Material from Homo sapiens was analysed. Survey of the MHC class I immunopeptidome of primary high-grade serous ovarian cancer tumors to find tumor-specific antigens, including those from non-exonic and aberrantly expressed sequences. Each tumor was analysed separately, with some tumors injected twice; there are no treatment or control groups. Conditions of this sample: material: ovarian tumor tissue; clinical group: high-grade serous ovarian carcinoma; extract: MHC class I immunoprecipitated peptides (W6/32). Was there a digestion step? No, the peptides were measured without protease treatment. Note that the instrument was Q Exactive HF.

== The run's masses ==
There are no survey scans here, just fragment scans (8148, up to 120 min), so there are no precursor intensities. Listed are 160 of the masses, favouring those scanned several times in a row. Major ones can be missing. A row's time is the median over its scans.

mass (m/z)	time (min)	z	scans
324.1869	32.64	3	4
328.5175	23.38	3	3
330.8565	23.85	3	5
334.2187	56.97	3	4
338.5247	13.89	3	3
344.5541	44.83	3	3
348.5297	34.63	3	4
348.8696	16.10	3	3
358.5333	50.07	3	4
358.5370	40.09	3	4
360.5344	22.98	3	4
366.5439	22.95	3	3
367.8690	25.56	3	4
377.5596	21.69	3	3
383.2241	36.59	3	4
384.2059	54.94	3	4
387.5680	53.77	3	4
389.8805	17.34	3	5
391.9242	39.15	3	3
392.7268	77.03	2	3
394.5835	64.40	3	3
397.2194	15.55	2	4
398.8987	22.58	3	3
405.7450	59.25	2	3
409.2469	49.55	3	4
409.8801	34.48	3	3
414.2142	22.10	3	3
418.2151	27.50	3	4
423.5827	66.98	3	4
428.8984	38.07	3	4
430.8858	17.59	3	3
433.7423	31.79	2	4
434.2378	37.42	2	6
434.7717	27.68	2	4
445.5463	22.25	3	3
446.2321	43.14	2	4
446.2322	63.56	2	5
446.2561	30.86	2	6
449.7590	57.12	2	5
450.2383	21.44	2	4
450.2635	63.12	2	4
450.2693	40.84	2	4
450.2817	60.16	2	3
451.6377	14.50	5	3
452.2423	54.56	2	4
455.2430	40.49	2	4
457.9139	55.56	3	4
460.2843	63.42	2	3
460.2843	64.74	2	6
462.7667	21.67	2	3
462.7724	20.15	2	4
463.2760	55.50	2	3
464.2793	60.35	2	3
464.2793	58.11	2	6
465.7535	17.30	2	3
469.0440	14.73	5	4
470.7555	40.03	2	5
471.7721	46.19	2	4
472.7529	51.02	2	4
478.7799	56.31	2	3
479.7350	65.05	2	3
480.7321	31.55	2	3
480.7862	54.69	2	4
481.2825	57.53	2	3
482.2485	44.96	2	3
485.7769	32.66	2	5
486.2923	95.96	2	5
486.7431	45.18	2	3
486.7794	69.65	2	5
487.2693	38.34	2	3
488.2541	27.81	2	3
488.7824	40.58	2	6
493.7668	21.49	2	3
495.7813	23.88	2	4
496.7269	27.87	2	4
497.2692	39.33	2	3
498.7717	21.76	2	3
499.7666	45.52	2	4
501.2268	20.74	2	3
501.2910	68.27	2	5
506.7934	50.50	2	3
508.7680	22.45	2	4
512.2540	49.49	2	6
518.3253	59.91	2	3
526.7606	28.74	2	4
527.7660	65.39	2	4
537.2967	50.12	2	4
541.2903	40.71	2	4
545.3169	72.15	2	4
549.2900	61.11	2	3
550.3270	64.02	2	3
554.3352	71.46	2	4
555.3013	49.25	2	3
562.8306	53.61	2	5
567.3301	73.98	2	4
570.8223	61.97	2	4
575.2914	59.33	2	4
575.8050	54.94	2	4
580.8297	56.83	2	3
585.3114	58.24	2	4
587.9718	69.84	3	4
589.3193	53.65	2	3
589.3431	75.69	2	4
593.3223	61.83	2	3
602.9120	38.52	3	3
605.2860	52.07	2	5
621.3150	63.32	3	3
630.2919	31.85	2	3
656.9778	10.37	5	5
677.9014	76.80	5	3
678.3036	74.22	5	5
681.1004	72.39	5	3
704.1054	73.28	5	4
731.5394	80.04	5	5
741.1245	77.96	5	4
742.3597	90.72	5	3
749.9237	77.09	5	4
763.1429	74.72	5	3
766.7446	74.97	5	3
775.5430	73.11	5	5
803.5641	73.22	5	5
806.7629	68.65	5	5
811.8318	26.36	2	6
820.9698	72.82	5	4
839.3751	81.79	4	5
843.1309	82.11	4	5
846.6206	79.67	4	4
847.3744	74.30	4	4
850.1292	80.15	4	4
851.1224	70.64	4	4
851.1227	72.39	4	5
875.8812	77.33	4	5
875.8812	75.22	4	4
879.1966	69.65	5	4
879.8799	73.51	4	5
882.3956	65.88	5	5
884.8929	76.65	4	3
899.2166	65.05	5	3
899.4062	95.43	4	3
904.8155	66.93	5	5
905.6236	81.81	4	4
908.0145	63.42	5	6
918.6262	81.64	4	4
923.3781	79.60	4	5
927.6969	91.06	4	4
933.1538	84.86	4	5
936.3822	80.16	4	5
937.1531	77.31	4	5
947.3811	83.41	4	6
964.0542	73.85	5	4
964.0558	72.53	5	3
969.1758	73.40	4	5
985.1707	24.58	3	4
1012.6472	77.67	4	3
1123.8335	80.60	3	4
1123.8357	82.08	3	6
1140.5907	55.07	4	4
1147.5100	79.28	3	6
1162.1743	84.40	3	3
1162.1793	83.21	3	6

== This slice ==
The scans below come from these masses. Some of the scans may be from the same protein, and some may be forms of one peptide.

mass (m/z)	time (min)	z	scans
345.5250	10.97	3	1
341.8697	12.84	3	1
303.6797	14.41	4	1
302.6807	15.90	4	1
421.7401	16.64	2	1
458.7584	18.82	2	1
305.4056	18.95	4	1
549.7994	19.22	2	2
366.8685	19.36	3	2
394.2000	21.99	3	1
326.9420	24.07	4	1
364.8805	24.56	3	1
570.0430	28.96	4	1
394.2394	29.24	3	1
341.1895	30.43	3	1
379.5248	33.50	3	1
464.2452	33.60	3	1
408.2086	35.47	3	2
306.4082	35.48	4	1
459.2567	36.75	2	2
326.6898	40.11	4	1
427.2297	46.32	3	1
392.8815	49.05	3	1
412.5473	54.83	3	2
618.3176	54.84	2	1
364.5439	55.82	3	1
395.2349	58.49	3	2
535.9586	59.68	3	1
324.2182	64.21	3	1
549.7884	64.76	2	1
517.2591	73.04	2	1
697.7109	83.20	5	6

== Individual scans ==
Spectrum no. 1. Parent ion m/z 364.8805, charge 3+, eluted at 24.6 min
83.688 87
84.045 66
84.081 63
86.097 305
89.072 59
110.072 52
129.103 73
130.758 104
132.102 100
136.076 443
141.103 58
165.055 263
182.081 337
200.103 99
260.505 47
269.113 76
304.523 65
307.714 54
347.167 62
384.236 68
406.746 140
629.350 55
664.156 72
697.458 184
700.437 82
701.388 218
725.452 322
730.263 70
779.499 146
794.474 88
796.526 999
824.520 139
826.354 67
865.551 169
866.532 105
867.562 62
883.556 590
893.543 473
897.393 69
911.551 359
What each peak is: 84.045 = Q-NH3 immonium, 84.081 = K-NH3 immonium, 136.076 = Y immonium, 182.081 = y1, 269.113 = y2, 697.458 = a6, 725.452 = b6, 796.526 = a7, 824.520 = b7, 883.556 = a8, 893.543 = b8-H2O, 911.551 = b8
Suggested sequence: GRRKVQVSY
Match confidence: fairly high
Other possibilities: none

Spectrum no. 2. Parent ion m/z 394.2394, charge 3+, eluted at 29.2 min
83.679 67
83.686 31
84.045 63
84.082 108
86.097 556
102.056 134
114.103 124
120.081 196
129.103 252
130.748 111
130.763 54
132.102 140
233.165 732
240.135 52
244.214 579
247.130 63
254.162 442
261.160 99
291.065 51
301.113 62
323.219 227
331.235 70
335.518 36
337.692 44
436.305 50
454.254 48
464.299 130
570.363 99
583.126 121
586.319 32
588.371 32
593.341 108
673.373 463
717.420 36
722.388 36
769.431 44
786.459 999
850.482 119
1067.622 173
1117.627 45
What each peak is: 84.045 = E-H2O immonium, 84.082 = K-NH3 immonium, 86.097 = L/I immonium, 102.056 = E immonium, 132.102 = y1, 254.162 = b2, 323.219 = a3, 331.235 = y3, 436.305 = a4, 464.299 = b4, 570.363 = y5-H2O, 588.371 = y5, 593.341 = b5, 717.420 = y6, 722.388 = b6, 850.482 = b7
Suggested sequence: RPPLEEKKAL
Match confidence: high
Other possibilities: none

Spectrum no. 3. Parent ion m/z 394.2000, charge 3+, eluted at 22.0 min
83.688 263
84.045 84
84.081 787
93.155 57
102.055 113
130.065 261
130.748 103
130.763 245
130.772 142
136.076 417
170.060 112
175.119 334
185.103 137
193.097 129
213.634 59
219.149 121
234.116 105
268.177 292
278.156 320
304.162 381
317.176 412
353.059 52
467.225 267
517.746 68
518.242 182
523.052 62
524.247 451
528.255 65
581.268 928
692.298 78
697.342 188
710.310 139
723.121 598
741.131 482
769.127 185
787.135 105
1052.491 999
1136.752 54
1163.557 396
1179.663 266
What each peak is: 84.045 = E-H2O immonium, 84.081 = K-NH3 immonium, 102.055 = E immonium, 136.076 = Y immonium, 175.119 = y1, 234.116 = y3++, 268.177 = b2-NH3, 304.162 = y2, 467.225 = y3, 517.746 = y8-H2O++, 524.247 = y4, 581.268 = y5, 692.298 = y6-H2O, 697.342 = b6-NH3, 710.310 = y6, 1052.491 = y8
Suggested sequence: KRWEGGYER
Match confidence: high
Other possibilities: none

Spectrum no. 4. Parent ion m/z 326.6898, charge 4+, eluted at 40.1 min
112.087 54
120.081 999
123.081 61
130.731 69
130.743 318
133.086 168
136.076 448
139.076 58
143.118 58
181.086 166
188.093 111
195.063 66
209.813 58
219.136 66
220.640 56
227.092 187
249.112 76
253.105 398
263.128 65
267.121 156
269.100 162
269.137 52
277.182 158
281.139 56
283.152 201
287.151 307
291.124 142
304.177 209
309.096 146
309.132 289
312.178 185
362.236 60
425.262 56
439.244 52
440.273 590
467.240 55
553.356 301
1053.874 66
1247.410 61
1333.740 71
What each peak is: 112.087 = R-NH3 immonium, 120.081 = F immonium, 136.076 = Y immonium, 220.640 = y3++, 277.182 = y4++, 287.151 = b2-NH3, 304.177 = b2, 362.236 = y6++, 439.244 = a3, 440.273 = y3, 467.240 = b3, 553.356 = y4
Suggested sequence: FRYNGLIHRK
Match confidence: high
Other possibilities: none

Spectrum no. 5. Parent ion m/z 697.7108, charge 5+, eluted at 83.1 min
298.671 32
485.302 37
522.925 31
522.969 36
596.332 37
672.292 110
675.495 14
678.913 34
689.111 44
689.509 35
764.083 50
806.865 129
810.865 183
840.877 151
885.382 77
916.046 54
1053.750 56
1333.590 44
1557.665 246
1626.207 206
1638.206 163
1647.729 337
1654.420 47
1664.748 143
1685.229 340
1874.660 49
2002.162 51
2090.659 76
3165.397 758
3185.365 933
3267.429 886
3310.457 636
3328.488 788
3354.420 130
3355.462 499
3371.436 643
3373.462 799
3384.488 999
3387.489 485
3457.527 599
What each peak is: nothing assigned
Suggested sequence: none found

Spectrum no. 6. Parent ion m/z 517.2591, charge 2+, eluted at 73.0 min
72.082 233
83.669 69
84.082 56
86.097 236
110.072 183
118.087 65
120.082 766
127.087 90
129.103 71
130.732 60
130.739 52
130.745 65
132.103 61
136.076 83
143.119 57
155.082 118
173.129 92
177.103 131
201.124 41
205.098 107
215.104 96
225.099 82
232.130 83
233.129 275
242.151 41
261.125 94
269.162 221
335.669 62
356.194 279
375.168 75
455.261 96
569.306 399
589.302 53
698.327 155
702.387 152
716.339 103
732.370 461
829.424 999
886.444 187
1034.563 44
What each peak is: 72.082 = V immonium, 86.097 = L/I immonium, 110.072 = H immonium, 120.082 = F immonium, 127.087 = internal GP-CO, 132.103 = y1, 136.076 = Y immonium, 155.082 = internal GP, 177.103 = a2, 205.098 = b2, 225.099 = internal SH, 233.129 = internal PY-CO, 261.125 = internal PY, 269.162 = y2, 356.194 = y3, 375.168 = internal PYN, 455.261 = y4, 569.306 = y5, 698.327 = internal PYNVSH, 732.370 = y6, 829.424 = y7, 886.444 = y8
Suggested sequence: FGPYNVSHL
Match confidence: high
Other possibilities: none

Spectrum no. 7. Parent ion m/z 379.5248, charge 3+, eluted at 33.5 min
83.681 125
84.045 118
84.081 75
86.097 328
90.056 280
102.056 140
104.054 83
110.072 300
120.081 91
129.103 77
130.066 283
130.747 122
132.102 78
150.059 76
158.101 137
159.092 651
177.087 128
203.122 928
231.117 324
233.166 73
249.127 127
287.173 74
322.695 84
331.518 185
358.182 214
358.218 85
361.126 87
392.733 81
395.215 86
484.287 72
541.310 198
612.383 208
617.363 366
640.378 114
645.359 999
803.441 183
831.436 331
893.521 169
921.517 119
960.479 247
What each peak is: 84.045 = E-H2O immonium, 86.097 = L/I immonium, 90.056 = y1, 102.056 = E immonium, 110.072 = H immonium, 159.092 = W immonium, 177.087 = y2, 395.215 = b3, 617.363 = a5, 645.359 = b5, 803.441 = a6, 831.436 = b6, 960.479 = b7
Suggested sequence: THRIHWESA
Match confidence: high
Other possibilities: none

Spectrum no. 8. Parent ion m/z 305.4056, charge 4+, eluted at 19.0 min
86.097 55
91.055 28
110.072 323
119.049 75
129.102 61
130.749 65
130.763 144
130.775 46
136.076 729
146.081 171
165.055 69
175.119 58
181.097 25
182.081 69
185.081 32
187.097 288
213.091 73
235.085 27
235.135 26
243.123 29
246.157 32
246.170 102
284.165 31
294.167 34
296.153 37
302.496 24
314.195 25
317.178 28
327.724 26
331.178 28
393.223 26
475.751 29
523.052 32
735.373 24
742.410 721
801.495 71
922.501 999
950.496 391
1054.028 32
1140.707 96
What each peak is: 86.097 = L/I immonium, 110.072 = H immonium, 136.076 = Y immonium, 182.081 = y1, 294.167 = b2, 317.178 = b5-NH3++, 475.751 = b7++, 922.501 = a7, 950.496 = b7
Suggested sequence: HRIKDYHSY
Match confidence: fairly high
Other possibilities: none

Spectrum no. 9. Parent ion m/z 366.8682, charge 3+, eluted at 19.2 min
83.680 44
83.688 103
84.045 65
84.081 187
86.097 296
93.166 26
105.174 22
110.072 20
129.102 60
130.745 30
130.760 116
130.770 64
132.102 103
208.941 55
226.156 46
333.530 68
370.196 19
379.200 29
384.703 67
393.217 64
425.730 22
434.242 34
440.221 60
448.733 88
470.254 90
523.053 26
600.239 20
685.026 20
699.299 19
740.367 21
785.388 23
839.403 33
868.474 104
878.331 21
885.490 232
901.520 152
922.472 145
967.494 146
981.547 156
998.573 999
What each peak is: 84.045 = E-H2O immonium, 84.081 = K-NH3 immonium, 86.097 = L/I immonium, 132.102 = y1, 226.156 = b2, 384.703 = b6++, 440.221 = b7-NH3++, 448.733 = b7++, 967.494 = b8
Suggested sequence: KPEEQRQAL
Match confidence: high
Other possibilities: none

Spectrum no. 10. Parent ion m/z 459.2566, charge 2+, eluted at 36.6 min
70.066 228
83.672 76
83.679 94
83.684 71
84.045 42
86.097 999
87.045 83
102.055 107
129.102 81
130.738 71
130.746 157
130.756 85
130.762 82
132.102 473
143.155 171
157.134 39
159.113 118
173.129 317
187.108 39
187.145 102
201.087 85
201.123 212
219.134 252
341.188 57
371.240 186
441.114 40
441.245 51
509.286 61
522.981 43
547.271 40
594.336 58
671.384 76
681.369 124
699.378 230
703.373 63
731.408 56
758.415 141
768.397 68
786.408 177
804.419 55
What each peak is: 70.066 = P immonium, 86.097 = L/I immonium, 132.102 = y1, 187.145 = a2, 201.123 = y2-H2O, 219.134 = y2, 341.188 = b7-H2O++, 371.240 = b3, 547.271 = y6, 594.336 = b6-H2O, 671.384 = a7, 681.369 = b7-H2O, 699.378 = b7, 703.373 = y7, 758.415 = a8, 768.397 = b8-H2O, 786.408 = b8, 804.419 = y8
Suggested sequence: LTRPGSSSL
Match confidence: fairly high
Other possibilities: none

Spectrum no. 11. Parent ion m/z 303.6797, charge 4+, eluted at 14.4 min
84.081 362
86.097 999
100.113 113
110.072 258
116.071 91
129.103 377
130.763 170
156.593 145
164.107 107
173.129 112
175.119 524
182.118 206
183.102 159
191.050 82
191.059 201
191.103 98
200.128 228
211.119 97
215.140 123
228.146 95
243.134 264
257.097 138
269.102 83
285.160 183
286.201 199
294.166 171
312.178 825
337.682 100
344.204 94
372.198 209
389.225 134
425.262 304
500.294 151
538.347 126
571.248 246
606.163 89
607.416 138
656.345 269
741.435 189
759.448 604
What each peak is: 84.081 = K-NH3 immonium, 86.097 = L/I immonium, 110.072 = H immonium, 156.593 = y2++, 175.119 = y1, 211.119 = b2-NH3, 228.146 = b2, 285.160 = b6-H2O++, 294.166 = b6++, 312.178 = y2, 337.682 = b7++, 344.204 = a4, 372.198 = b4, 425.262 = y3, 500.294 = b5, 538.347 = y4, 656.345 = b7-H2O
Suggested sequence: ARSGKSSLIHR
Match confidence: high
Other possibilities: none

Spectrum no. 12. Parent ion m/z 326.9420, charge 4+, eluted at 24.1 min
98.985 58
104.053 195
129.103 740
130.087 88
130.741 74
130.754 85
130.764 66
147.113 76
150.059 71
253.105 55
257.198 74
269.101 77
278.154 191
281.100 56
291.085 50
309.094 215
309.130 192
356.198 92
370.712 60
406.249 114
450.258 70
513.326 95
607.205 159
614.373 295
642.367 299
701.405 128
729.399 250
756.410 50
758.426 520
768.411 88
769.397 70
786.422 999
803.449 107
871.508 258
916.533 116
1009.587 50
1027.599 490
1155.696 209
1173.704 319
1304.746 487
What each peak is: 104.053 = M immonium, 150.059 = y1, 257.198 = internal KK, 278.154 = y2, 356.198 = b6-H2O++, 406.249 = y3, 450.258 = b8++, 513.326 = b4, 614.373 = a5, 642.367 = b5, 701.405 = a6, 729.399 = b6, 758.426 = a7, 768.411 = b7-H2O, 769.397 = b7-NH3, 786.422 = b7, 1009.587 = b9-H2O, 1027.599 = b9, 1155.696 = b10, 1304.746 = precursor
Suggested sequence: RRISESGIKKM
Match confidence: high
Other possibilities: none

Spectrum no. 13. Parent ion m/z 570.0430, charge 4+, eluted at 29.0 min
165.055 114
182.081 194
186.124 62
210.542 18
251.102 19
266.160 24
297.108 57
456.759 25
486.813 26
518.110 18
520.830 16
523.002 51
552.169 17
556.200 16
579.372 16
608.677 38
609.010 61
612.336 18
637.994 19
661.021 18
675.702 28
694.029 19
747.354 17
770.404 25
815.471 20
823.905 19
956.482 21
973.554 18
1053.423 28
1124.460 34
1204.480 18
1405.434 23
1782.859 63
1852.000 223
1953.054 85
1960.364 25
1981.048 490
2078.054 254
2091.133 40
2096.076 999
What each peak is: 182.081 = y1, 186.124 = b2, 251.102 = internal SY, 266.160 = internal KH, 297.108 = y2, 486.813 = b8++, 579.372 = b5, 661.021 = b16+++, 1852.000 = b15, 1953.054 = a16, 1981.048 = b16, 2078.054 = b17-H2O, 2096.076 = b17
Suggested sequence: GKKHKKHKAEWRSSYEDY
Match confidence: fairly high
Other possibilities: none

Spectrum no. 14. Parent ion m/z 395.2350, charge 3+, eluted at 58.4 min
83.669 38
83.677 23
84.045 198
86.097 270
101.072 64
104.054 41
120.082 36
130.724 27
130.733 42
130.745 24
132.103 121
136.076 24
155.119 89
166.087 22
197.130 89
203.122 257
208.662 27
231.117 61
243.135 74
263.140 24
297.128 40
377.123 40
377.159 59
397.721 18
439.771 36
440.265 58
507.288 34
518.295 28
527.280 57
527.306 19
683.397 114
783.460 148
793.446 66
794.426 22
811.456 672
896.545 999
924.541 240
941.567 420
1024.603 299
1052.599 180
What each peak is: 84.045 = E-H2O immonium, 86.097 = L/I immonium, 101.072 = a1, 132.103 = y1, 243.135 = y2-NH3, 397.721 = b6-NH3++, 518.295 = b8-NH3++, 683.397 = b5, 783.460 = a6, 793.446 = b6-H2O, 794.426 = b6-NH3, 811.456 = b6, 896.545 = a7, 924.541 = b7, 1024.603 = a8, 1052.599 = b8
Suggested sequence: QRLREQLQL
Match confidence: high
Other possibilities: none

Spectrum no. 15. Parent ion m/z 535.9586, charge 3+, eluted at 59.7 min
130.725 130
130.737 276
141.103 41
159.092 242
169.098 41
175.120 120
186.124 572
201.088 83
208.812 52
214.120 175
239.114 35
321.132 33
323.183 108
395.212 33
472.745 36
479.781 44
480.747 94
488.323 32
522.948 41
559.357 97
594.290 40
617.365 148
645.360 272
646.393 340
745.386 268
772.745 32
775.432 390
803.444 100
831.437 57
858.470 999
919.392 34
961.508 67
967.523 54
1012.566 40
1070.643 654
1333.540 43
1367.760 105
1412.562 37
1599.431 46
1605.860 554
Relative to scan 7, this peptide measures about 469.30 Da heavier. Shared peaks include that scan's b3, b5 and b6. Shifted by that mass: that scan's y1 to 559.357 (y5 here), y2 to 646.393 (y6 here).
What each peak is: 159.092 = W immonium, 175.120 = y1, 239.114 = b2, 323.183 = b5++, 395.212 = b3, 472.745 = y8-NH3++, 480.747 = b7++, 488.323 = y4, 559.357 = y5, 594.290 = b10-H2O++, 617.365 = a5, 645.360 = b5, 646.393 = y6, 775.432 = y7, 803.444 = a6, 831.437 = b6, 961.508 = y8, 1367.760 = y11, 1605.860 = precursor
Suggested sequence: THRIHWESASLLR
Match confidence: high
Other possibilities: none

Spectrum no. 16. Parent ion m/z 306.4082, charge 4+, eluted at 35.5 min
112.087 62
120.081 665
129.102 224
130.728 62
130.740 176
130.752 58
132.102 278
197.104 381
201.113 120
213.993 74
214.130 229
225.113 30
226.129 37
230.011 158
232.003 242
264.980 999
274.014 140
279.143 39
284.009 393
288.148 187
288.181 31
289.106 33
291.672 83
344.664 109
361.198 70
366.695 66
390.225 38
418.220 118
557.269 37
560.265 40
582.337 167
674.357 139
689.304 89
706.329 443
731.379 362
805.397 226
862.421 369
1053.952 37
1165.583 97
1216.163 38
What each peak is: 112.087 = R-NH3 immonium, 120.081 = F immonium, 197.104 = b2-NH3, 214.130 = b2, 288.148 = y7+++, 344.664 = y5-H2O++, 361.198 = b3, 390.225 = a4, 418.220 = b4, 560.265 = y4-NH3, 689.304 = y5-NH3, 706.329 = y5, 805.397 = y6, 862.421 = y7, 1165.583 = y9
Suggested sequence: GRFGVERDRM
Match confidence: high
Other possibilities: none

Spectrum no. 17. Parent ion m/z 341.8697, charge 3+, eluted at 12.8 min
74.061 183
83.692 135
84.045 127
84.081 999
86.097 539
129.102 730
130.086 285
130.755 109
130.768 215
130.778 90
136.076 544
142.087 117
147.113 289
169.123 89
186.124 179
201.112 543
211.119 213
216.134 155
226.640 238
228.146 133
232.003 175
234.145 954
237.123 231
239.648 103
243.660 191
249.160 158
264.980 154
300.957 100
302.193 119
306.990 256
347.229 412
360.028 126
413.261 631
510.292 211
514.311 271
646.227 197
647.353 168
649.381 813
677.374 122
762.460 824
What each peak is: 74.061 = y1++, 84.081 = K-NH3 immonium, 86.097 = L/I immonium, 129.102 = y1-H2O, 130.086 = y1-NH3, 136.076 = Y immonium, 147.113 = y1, 186.124 = internal GK, 211.119 = b2-NH3, 216.134 = y2-H2O, 228.146 = b2, 234.145 = y2, 347.229 = y3, 413.261 = b4, 510.292 = y4, 514.311 = b5, 649.381 = a6, 677.374 = b6
Suggested sequence: ARGKTYISK
Match confidence: high
Other possibilities: none

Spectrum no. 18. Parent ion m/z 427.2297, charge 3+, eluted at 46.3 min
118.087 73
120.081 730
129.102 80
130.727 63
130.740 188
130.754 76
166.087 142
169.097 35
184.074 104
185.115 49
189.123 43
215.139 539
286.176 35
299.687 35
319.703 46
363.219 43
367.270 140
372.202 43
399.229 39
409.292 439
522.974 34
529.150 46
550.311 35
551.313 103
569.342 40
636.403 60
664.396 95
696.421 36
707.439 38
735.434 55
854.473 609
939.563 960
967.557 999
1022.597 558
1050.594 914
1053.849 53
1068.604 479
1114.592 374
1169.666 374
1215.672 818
What each peak is: 120.081 = F immonium, 166.087 = y1, 286.176 = b4-NH3++, 363.219 = b5++, 854.473 = b6, 939.563 = a7, 967.557 = b7, 1050.594 = b8-CH4SO, 1114.592 = b8
Suggested sequence: KRFRHELM[Oxidation]F
Match confidence: high
Other possibilities: none

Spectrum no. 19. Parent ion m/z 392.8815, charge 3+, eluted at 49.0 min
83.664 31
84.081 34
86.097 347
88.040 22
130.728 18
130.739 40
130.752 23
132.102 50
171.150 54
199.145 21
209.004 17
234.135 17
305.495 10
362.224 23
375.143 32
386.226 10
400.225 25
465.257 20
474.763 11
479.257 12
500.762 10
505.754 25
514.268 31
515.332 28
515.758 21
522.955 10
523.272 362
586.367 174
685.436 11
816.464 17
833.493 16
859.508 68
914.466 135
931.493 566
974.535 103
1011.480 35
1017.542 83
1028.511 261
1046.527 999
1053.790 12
What each peak is: 84.081 = K-NH3 immonium, 86.097 = L/I immonium, 88.040 = D immonium, 132.102 = y1, 400.225 = b6-NH3++, 514.268 = b8-H2O++, 523.272 = b8++, 816.464 = b6, 914.466 = b7-NH3, 931.493 = b7, 1028.511 = b8-NH3
Suggested sequence: KRFRPMDNL
Match confidence: high
Other possibilities: none

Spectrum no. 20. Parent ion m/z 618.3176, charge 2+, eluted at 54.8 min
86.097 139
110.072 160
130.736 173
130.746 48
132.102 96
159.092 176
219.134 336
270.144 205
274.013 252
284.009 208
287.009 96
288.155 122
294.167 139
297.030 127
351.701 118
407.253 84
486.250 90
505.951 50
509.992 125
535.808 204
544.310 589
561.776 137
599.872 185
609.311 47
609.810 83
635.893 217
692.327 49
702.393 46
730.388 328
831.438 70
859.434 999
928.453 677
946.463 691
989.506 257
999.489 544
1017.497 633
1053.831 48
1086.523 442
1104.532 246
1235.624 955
What each peak is: 86.097 = L/I immonium, 110.072 = H immonium, 132.102 = y1, 159.092 = W immonium, 219.134 = y2, 294.167 = b2, 407.253 = b3, 544.310 = b4, 609.311 = precursor-H2O++, 609.810 = precursor-NH3++, 692.327 = y6, 702.393 = a5, 730.388 = b5, 831.438 = a6, 859.434 = b6, 928.453 = b7-H2O, 946.463 = b7, 989.506 = a8, 999.489 = b8-H2O, 1017.497 = b8, 1086.523 = b9-H2O, 1104.532 = b9, 1235.624 = precursor
Suggested sequence: HRIHWESASL
Match confidence: high
Other possibilities: none

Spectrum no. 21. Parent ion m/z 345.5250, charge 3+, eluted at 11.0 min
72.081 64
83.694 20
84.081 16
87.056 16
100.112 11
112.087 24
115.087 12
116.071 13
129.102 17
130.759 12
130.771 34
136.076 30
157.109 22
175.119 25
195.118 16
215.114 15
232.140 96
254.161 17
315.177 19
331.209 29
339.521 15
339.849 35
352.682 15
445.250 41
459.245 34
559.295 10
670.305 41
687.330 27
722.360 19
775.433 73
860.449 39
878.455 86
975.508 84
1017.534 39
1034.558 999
What each peak is: 72.081 = V immonium, 87.056 = N immonium, 112.087 = R-NH3 immonium, 136.076 = Y immonium, 157.109 = b2++, 175.119 = y1, 215.114 = y2-NH3, 232.140 = y2, 331.209 = y3, 339.521 = precursor-H2O+++, 339.849 = precursor-NH3+++, 352.682 = b6++, 445.250 = y5, 459.245 = b3-NH3, 559.295 = y6, 687.330 = b6-NH3, 722.360 = y7, 860.449 = b8, 878.455 = y8, 1034.558 = precursor
Suggested sequence: RRYNGGVGR
Match confidence: high
Other possibilities: none

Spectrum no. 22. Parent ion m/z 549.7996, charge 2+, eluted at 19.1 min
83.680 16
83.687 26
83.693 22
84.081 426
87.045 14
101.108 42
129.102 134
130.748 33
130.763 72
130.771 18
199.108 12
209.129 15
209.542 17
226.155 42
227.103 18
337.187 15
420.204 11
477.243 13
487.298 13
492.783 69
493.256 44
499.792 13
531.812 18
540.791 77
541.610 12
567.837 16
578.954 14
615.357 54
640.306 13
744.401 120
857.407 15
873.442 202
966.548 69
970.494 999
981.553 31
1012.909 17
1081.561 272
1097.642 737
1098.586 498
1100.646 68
What each peak is: 84.081 = K-NH3 immonium, 101.108 = a1, 209.129 = b2-NH3, 226.155 = b2, 337.187 = b3-H2O, 477.243 = y8-NH3++, 487.298 = y4, 540.791 = precursor-H2O++, 615.357 = y5, 640.306 = internal PEEQR, 744.401 = y6, 873.442 = y7, 970.494 = y8, 1098.586 = precursor
Suggested sequence: KPEEQRQAL
Match confidence: high
Other possibilities: none

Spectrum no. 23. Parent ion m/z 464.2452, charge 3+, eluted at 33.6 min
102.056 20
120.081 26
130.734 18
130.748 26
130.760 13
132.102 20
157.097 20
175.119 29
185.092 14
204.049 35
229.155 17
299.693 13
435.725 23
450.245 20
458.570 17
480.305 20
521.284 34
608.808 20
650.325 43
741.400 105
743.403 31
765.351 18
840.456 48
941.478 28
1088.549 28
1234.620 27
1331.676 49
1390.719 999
What each peak is: 102.056 = E immonium, 120.081 = F immonium, 175.119 = y1, 435.725 = b7++, 450.245 = y3, 458.570 = precursor-NH3+++, 480.305 = b4-NH3, 521.284 = y4, 608.808 = b10++, 650.325 = y5, 741.400 = b6, 765.351 = y6, 941.478 = b8, 1088.549 = b9, 1234.620 = y10, 1390.719 = precursor
Suggested sequence: RRLAEDEAFQR
Match confidence: high
Other possibilities: none

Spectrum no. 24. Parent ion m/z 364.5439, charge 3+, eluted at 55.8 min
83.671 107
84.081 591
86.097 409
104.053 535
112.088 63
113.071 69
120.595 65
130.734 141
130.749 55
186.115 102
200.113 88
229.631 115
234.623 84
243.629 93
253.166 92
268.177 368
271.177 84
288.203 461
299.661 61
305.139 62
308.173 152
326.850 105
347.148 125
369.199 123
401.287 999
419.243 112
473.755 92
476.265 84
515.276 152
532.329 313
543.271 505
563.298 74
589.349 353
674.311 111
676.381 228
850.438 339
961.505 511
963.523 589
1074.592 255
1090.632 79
What each peak is: 84.081 = K-NH3 immonium, 86.097 = L/I immonium, 104.053 = M immonium, 112.088 = R-NH3 immonium, 200.113 = b3-NH3++, 243.629 = b4-NH3++, 268.177 = b2-NH3, 271.177 = y2-NH3, 288.203 = y2, 401.287 = y3, 473.755 = y8-NH3++, 532.329 = y4, 543.271 = b5-NH3, 589.349 = y5, 674.311 = b6-NH3, 676.381 = y6, 963.523 = y8
Suggested sequence: KRMSGMIRL
Match confidence: high
Other possibilities: none

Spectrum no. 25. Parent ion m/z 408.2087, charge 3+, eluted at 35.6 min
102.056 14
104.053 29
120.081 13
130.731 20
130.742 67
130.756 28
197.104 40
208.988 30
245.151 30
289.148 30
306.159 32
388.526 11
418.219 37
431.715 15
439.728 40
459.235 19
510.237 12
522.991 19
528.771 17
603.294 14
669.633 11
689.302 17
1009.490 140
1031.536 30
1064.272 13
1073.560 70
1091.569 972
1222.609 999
What each peak is: 102.056 = E immonium, 104.053 = M immonium, 120.081 = F immonium, 197.104 = b2-NH3, 289.148 = y4++, 306.159 = y2, 418.219 = b4, 431.715 = y7++, 459.235 = b8++, 528.771 = b9-NH3++, 689.302 = y5-NH3, 1009.490 = y8, 1073.560 = b9, 1222.609 = precursor
Suggested sequence: GRFGVERDRM
Match confidence: high
Other possibilities: none

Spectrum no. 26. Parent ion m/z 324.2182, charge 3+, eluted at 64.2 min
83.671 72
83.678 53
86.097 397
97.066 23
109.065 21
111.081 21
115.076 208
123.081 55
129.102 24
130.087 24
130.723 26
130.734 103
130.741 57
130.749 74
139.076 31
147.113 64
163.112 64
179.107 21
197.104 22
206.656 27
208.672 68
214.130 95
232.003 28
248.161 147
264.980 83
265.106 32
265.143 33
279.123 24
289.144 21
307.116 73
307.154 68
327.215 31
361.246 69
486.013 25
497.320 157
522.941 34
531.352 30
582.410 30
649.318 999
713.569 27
What each peak is: 86.097 = L/I immonium, 129.102 = y1-H2O, 130.087 = y1-NH3, 147.113 = y1, 197.104 = b2-NH3, 214.130 = b2, 248.161 = y2, 327.215 = b3, 361.246 = y3, 497.320 = b5, 531.352 = y5
Suggested sequence: GRLLGIITK
Match confidence: high
Other possibilities: none

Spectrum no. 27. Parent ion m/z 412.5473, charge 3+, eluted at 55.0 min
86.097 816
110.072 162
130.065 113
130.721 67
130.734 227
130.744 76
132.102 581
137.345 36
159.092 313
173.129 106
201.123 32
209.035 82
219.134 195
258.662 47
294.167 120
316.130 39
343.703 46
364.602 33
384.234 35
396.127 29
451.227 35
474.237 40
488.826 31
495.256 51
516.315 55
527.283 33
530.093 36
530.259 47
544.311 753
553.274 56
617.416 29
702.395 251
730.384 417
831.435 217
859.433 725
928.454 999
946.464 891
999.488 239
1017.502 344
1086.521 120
The same neutral mass as scan 20, at another charge and at about the same time. The peaks in common include that scan's b2, b4, b5, b6, b7, b8, y1 and y2.
What each peak is: 86.097 = L/I immonium, 110.072 = H immonium, 132.102 = y1, 159.092 = W immonium, 201.123 = y2-H2O, 219.134 = y2, 294.167 = b2, 316.130 = internal WE, 516.315 = a4, 527.283 = b4-NH3, 544.311 = b4, 702.395 = a5, 730.384 = b5, 831.435 = a6, 859.433 = b6, 928.454 = b7-H2O, 946.464 = b7, 999.488 = b8-H2O, 1017.502 = b8, 1086.521 = b9-H2O
Suggested sequence: HRIHWESASL
Match confidence: high
Other possibilities: none

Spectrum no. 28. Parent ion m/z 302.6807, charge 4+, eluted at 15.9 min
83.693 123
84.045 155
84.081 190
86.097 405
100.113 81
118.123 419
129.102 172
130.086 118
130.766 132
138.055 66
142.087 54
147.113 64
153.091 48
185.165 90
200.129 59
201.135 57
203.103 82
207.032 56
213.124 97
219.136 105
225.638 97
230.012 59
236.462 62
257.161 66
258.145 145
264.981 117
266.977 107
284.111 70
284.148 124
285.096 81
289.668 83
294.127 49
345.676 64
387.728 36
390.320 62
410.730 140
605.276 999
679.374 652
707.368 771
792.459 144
What each peak is: 84.045 = E-H2O immonium, 84.081 = K-NH3 immonium, 86.097 = L/I immonium, 129.102 = y1-H2O, 130.086 = y1-NH3, 147.113 = y1, 225.638 = b3++, 236.462 = b5+++, 257.161 = y2-H2O, 258.145 = y2-NH3, 289.668 = b4++, 345.676 = b5-NH3++, 410.730 = b6++, 679.374 = a5, 707.368 = b5
Suggested sequence: RRHQELLQK
Match confidence: high
Other possibilities: none

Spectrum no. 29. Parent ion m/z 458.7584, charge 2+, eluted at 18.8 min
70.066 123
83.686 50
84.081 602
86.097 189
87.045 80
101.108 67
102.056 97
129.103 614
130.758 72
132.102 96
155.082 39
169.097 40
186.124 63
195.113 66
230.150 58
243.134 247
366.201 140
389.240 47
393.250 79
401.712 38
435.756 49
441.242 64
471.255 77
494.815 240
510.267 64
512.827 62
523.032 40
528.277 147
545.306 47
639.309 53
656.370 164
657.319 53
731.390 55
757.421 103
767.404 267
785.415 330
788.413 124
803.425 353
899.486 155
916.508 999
What each peak is: 70.066 = P immonium, 84.081 = K-NH3 immonium, 86.097 = L/I immonium, 101.108 = a1, 102.056 = E immonium, 132.102 = y1, 169.097 = b2-NH3, 186.124 = b2, 243.134 = y2-H2O, 366.201 = y7++, 389.240 = y3, 471.255 = internal PGSTK, 510.267 = b6-H2O, 528.277 = b6, 656.370 = b7, 731.390 = y7, 757.421 = a8, 767.404 = b8-H2O, 785.415 = b8, 788.413 = y8, 916.508 = precursor
Suggested sequence: KGPGSTKEL
Match confidence: high
Other possibilities: none

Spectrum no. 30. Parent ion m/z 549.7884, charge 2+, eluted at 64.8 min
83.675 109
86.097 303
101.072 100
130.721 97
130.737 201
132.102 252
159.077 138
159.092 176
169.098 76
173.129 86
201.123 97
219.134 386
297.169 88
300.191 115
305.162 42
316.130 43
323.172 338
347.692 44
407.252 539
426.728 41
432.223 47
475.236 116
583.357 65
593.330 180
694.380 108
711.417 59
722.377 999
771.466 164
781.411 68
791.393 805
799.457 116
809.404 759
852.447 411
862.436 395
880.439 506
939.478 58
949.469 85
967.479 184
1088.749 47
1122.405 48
Against scan 27, this peptide measures about 137.06 Da lighter. The peaks in common include that scan's y1 and y2. Shifted by that mass: that scan's b4 to 407.252 (b3 here), b5 to 593.330 (b4 here), b6 to 722.377 (b5 here), b7 to 809.404 (b6 here), b8 to 880.439 (b7 here).
What each peak is: 86.097 = L/I immonium, 132.102 = y1, 159.077 = internal SA, 159.092 = W immonium, 201.123 = y2-H2O, 219.134 = y2, 297.169 = b4++, 316.130 = internal WE, 407.252 = b3, 475.236 = b8-H2O++, 593.330 = b4, 694.380 = a5, 722.377 = b5, 781.411 = a6, 791.393 = b6-H2O, 809.404 = b6, 852.447 = a7, 862.436 = b7-H2O, 880.439 = b7, 939.478 = a8, 949.469 = b8-H2O, 967.479 = b8
Suggested sequence: RIHWESASL
Match confidence: high
Other possibilities: none

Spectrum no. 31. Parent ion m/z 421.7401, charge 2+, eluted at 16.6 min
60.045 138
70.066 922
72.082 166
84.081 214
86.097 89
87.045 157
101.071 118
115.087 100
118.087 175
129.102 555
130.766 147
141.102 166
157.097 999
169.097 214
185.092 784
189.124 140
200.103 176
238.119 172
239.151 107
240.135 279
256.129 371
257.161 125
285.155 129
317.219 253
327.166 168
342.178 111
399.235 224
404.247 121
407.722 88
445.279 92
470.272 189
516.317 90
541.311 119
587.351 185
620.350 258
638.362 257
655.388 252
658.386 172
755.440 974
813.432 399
What each peak is: 60.045 = a1, 70.066 = P immonium, 72.082 = V immonium, 84.081 = K-NH3 immonium, 101.071 = Q immonium, 118.087 = y1, 141.102 = internal PA-CO, 157.097 = a2, 169.097 = internal PA, 185.092 = b2, 189.124 = y2, 200.103 = internal AQ, 238.119 = b3-H2O, 240.135 = internal PAA, 256.129 = b3, 257.161 = internal QK, 317.219 = y3, 327.166 = b4, 342.178 = internal AAAQ, 399.235 = internal AAQK, 445.279 = y4, 516.317 = y5, 587.351 = y6, 658.386 = y7, 755.440 = y8
Suggested sequence: SPAAAQKAV
Match confidence: high
Other possibilities: none

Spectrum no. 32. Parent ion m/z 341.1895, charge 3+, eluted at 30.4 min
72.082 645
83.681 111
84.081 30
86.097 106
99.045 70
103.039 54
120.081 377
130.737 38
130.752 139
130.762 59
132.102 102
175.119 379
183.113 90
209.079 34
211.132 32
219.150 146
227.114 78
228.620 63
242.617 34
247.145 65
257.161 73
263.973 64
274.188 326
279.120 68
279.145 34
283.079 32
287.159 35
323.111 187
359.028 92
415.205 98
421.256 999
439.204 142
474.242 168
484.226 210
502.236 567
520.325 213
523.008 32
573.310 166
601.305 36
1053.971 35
What each peak is: 72.082 = V immonium, 120.081 = F immonium, 175.119 = y1, 211.132 = y3++, 219.150 = internal VF-CO, 227.114 = b2-NH3, 242.617 = b5-H2O++, 247.145 = internal VF, 257.161 = y2-NH3, 274.188 = y2, 415.205 = b4, 421.256 = y3, 474.242 = a5, 484.226 = b5-H2O, 502.236 = b5, 520.325 = y4, 573.310 = a6, 601.305 = b6
Suggested sequence: SRNGSVFVR
Match confidence: high
Other possibilities: none

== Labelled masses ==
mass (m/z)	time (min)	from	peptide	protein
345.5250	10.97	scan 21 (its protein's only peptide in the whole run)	RRYNGGVGR	RPL17 (rests on one peptide)
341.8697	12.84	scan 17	ARGKTYISK	PFKFB4 (or a close relative)
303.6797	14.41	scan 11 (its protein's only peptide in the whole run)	ARSGKSSLIHR	AGAP2 (rests on one peptide)
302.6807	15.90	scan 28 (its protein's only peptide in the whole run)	RRHQELLQK	INCENP (rests on one peptide)
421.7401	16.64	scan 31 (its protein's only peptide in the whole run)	SPAAAQKAV	RBMS1 (or a close relative) (rests on one peptide)
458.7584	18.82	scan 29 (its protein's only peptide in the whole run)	KGPGSTKEL	IK (rests on one peptide)
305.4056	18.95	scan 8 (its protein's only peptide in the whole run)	HRIKDYHSY	SUPT7L (rests on one peptide)
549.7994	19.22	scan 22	KPEEQRQAL	PLEC
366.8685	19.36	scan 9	KPEEQRQAL	PLEC
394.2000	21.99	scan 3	KRWEGGYER	GTF2H2C (or a close relative)
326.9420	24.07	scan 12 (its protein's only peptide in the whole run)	RRISESGIKKM	EXOC4 (rests on one peptide)
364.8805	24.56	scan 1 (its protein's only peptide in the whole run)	GRRKVQVSY	WDR48 (rests on one peptide)
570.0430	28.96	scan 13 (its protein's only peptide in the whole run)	GKKHKKHKAEWRSSYEDY	BRD9 (rests on one peptide)
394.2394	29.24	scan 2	RPPLEEKKAL	PLEKHA2
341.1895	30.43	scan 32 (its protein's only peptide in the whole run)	SRNGSVFVR	ARHGAP31 (rests on one peptide)
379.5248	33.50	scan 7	THRIHWESA	C3
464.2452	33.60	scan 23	RRLAEDEAFQR	PLEC
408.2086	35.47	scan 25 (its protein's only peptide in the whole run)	GRFGVERDRM	HCLS1 (rests on one peptide)
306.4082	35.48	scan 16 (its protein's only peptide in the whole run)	GRFGVERDRM	HCLS1 (rests on one peptide)
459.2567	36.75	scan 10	LTRPGSSSL	PLEKHA2
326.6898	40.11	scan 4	FRYNGLIHRK	RPL28
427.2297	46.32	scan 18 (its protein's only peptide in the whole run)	KRFRHELM[Oxidation]F	USP33 (rests on one peptide)
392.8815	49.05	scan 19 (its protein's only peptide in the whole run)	KRFRPMDNL	SMC1A (rests on one peptide)
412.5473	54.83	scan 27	HRIHWESASL	C3
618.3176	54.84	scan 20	HRIHWESASL	C3
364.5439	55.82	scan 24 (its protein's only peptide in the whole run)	KRMSGMIRL	GLE1 (rests on one peptide)
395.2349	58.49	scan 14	QRLREQLQL	PLEC
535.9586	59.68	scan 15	THRIHWESASLLR	C3
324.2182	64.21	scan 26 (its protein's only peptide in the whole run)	GRLLGIITK	CLCN3 (or a close relative) (rests on one peptide)
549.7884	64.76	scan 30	RIHWESASL	C3
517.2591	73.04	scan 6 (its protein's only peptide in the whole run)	FGPYNVSHL	FFAR2 (rests on one peptide)
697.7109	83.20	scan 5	unlabelled	-

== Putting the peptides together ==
- Scans 2 and 10: 2 peptides of Pleckstrin homology domain-containing family A member 2 (PLEKHA2, Q9HB19). These scans cover residues 315-323 and 335-344 of its 425 residues.
- Scans 7, 15, 20, 27 and 30: 4 peptides of Complement C3 (C3, P01024). These scans cover residues 1308-1320 of its 1663 residues.
- Scans 9, 14, 22 and 23: 3 peptides of Plectin (PLEC, Q15149). These scans cover residues 1055-1063, 2004-2014 and 2729-2737 of its 4684 residues.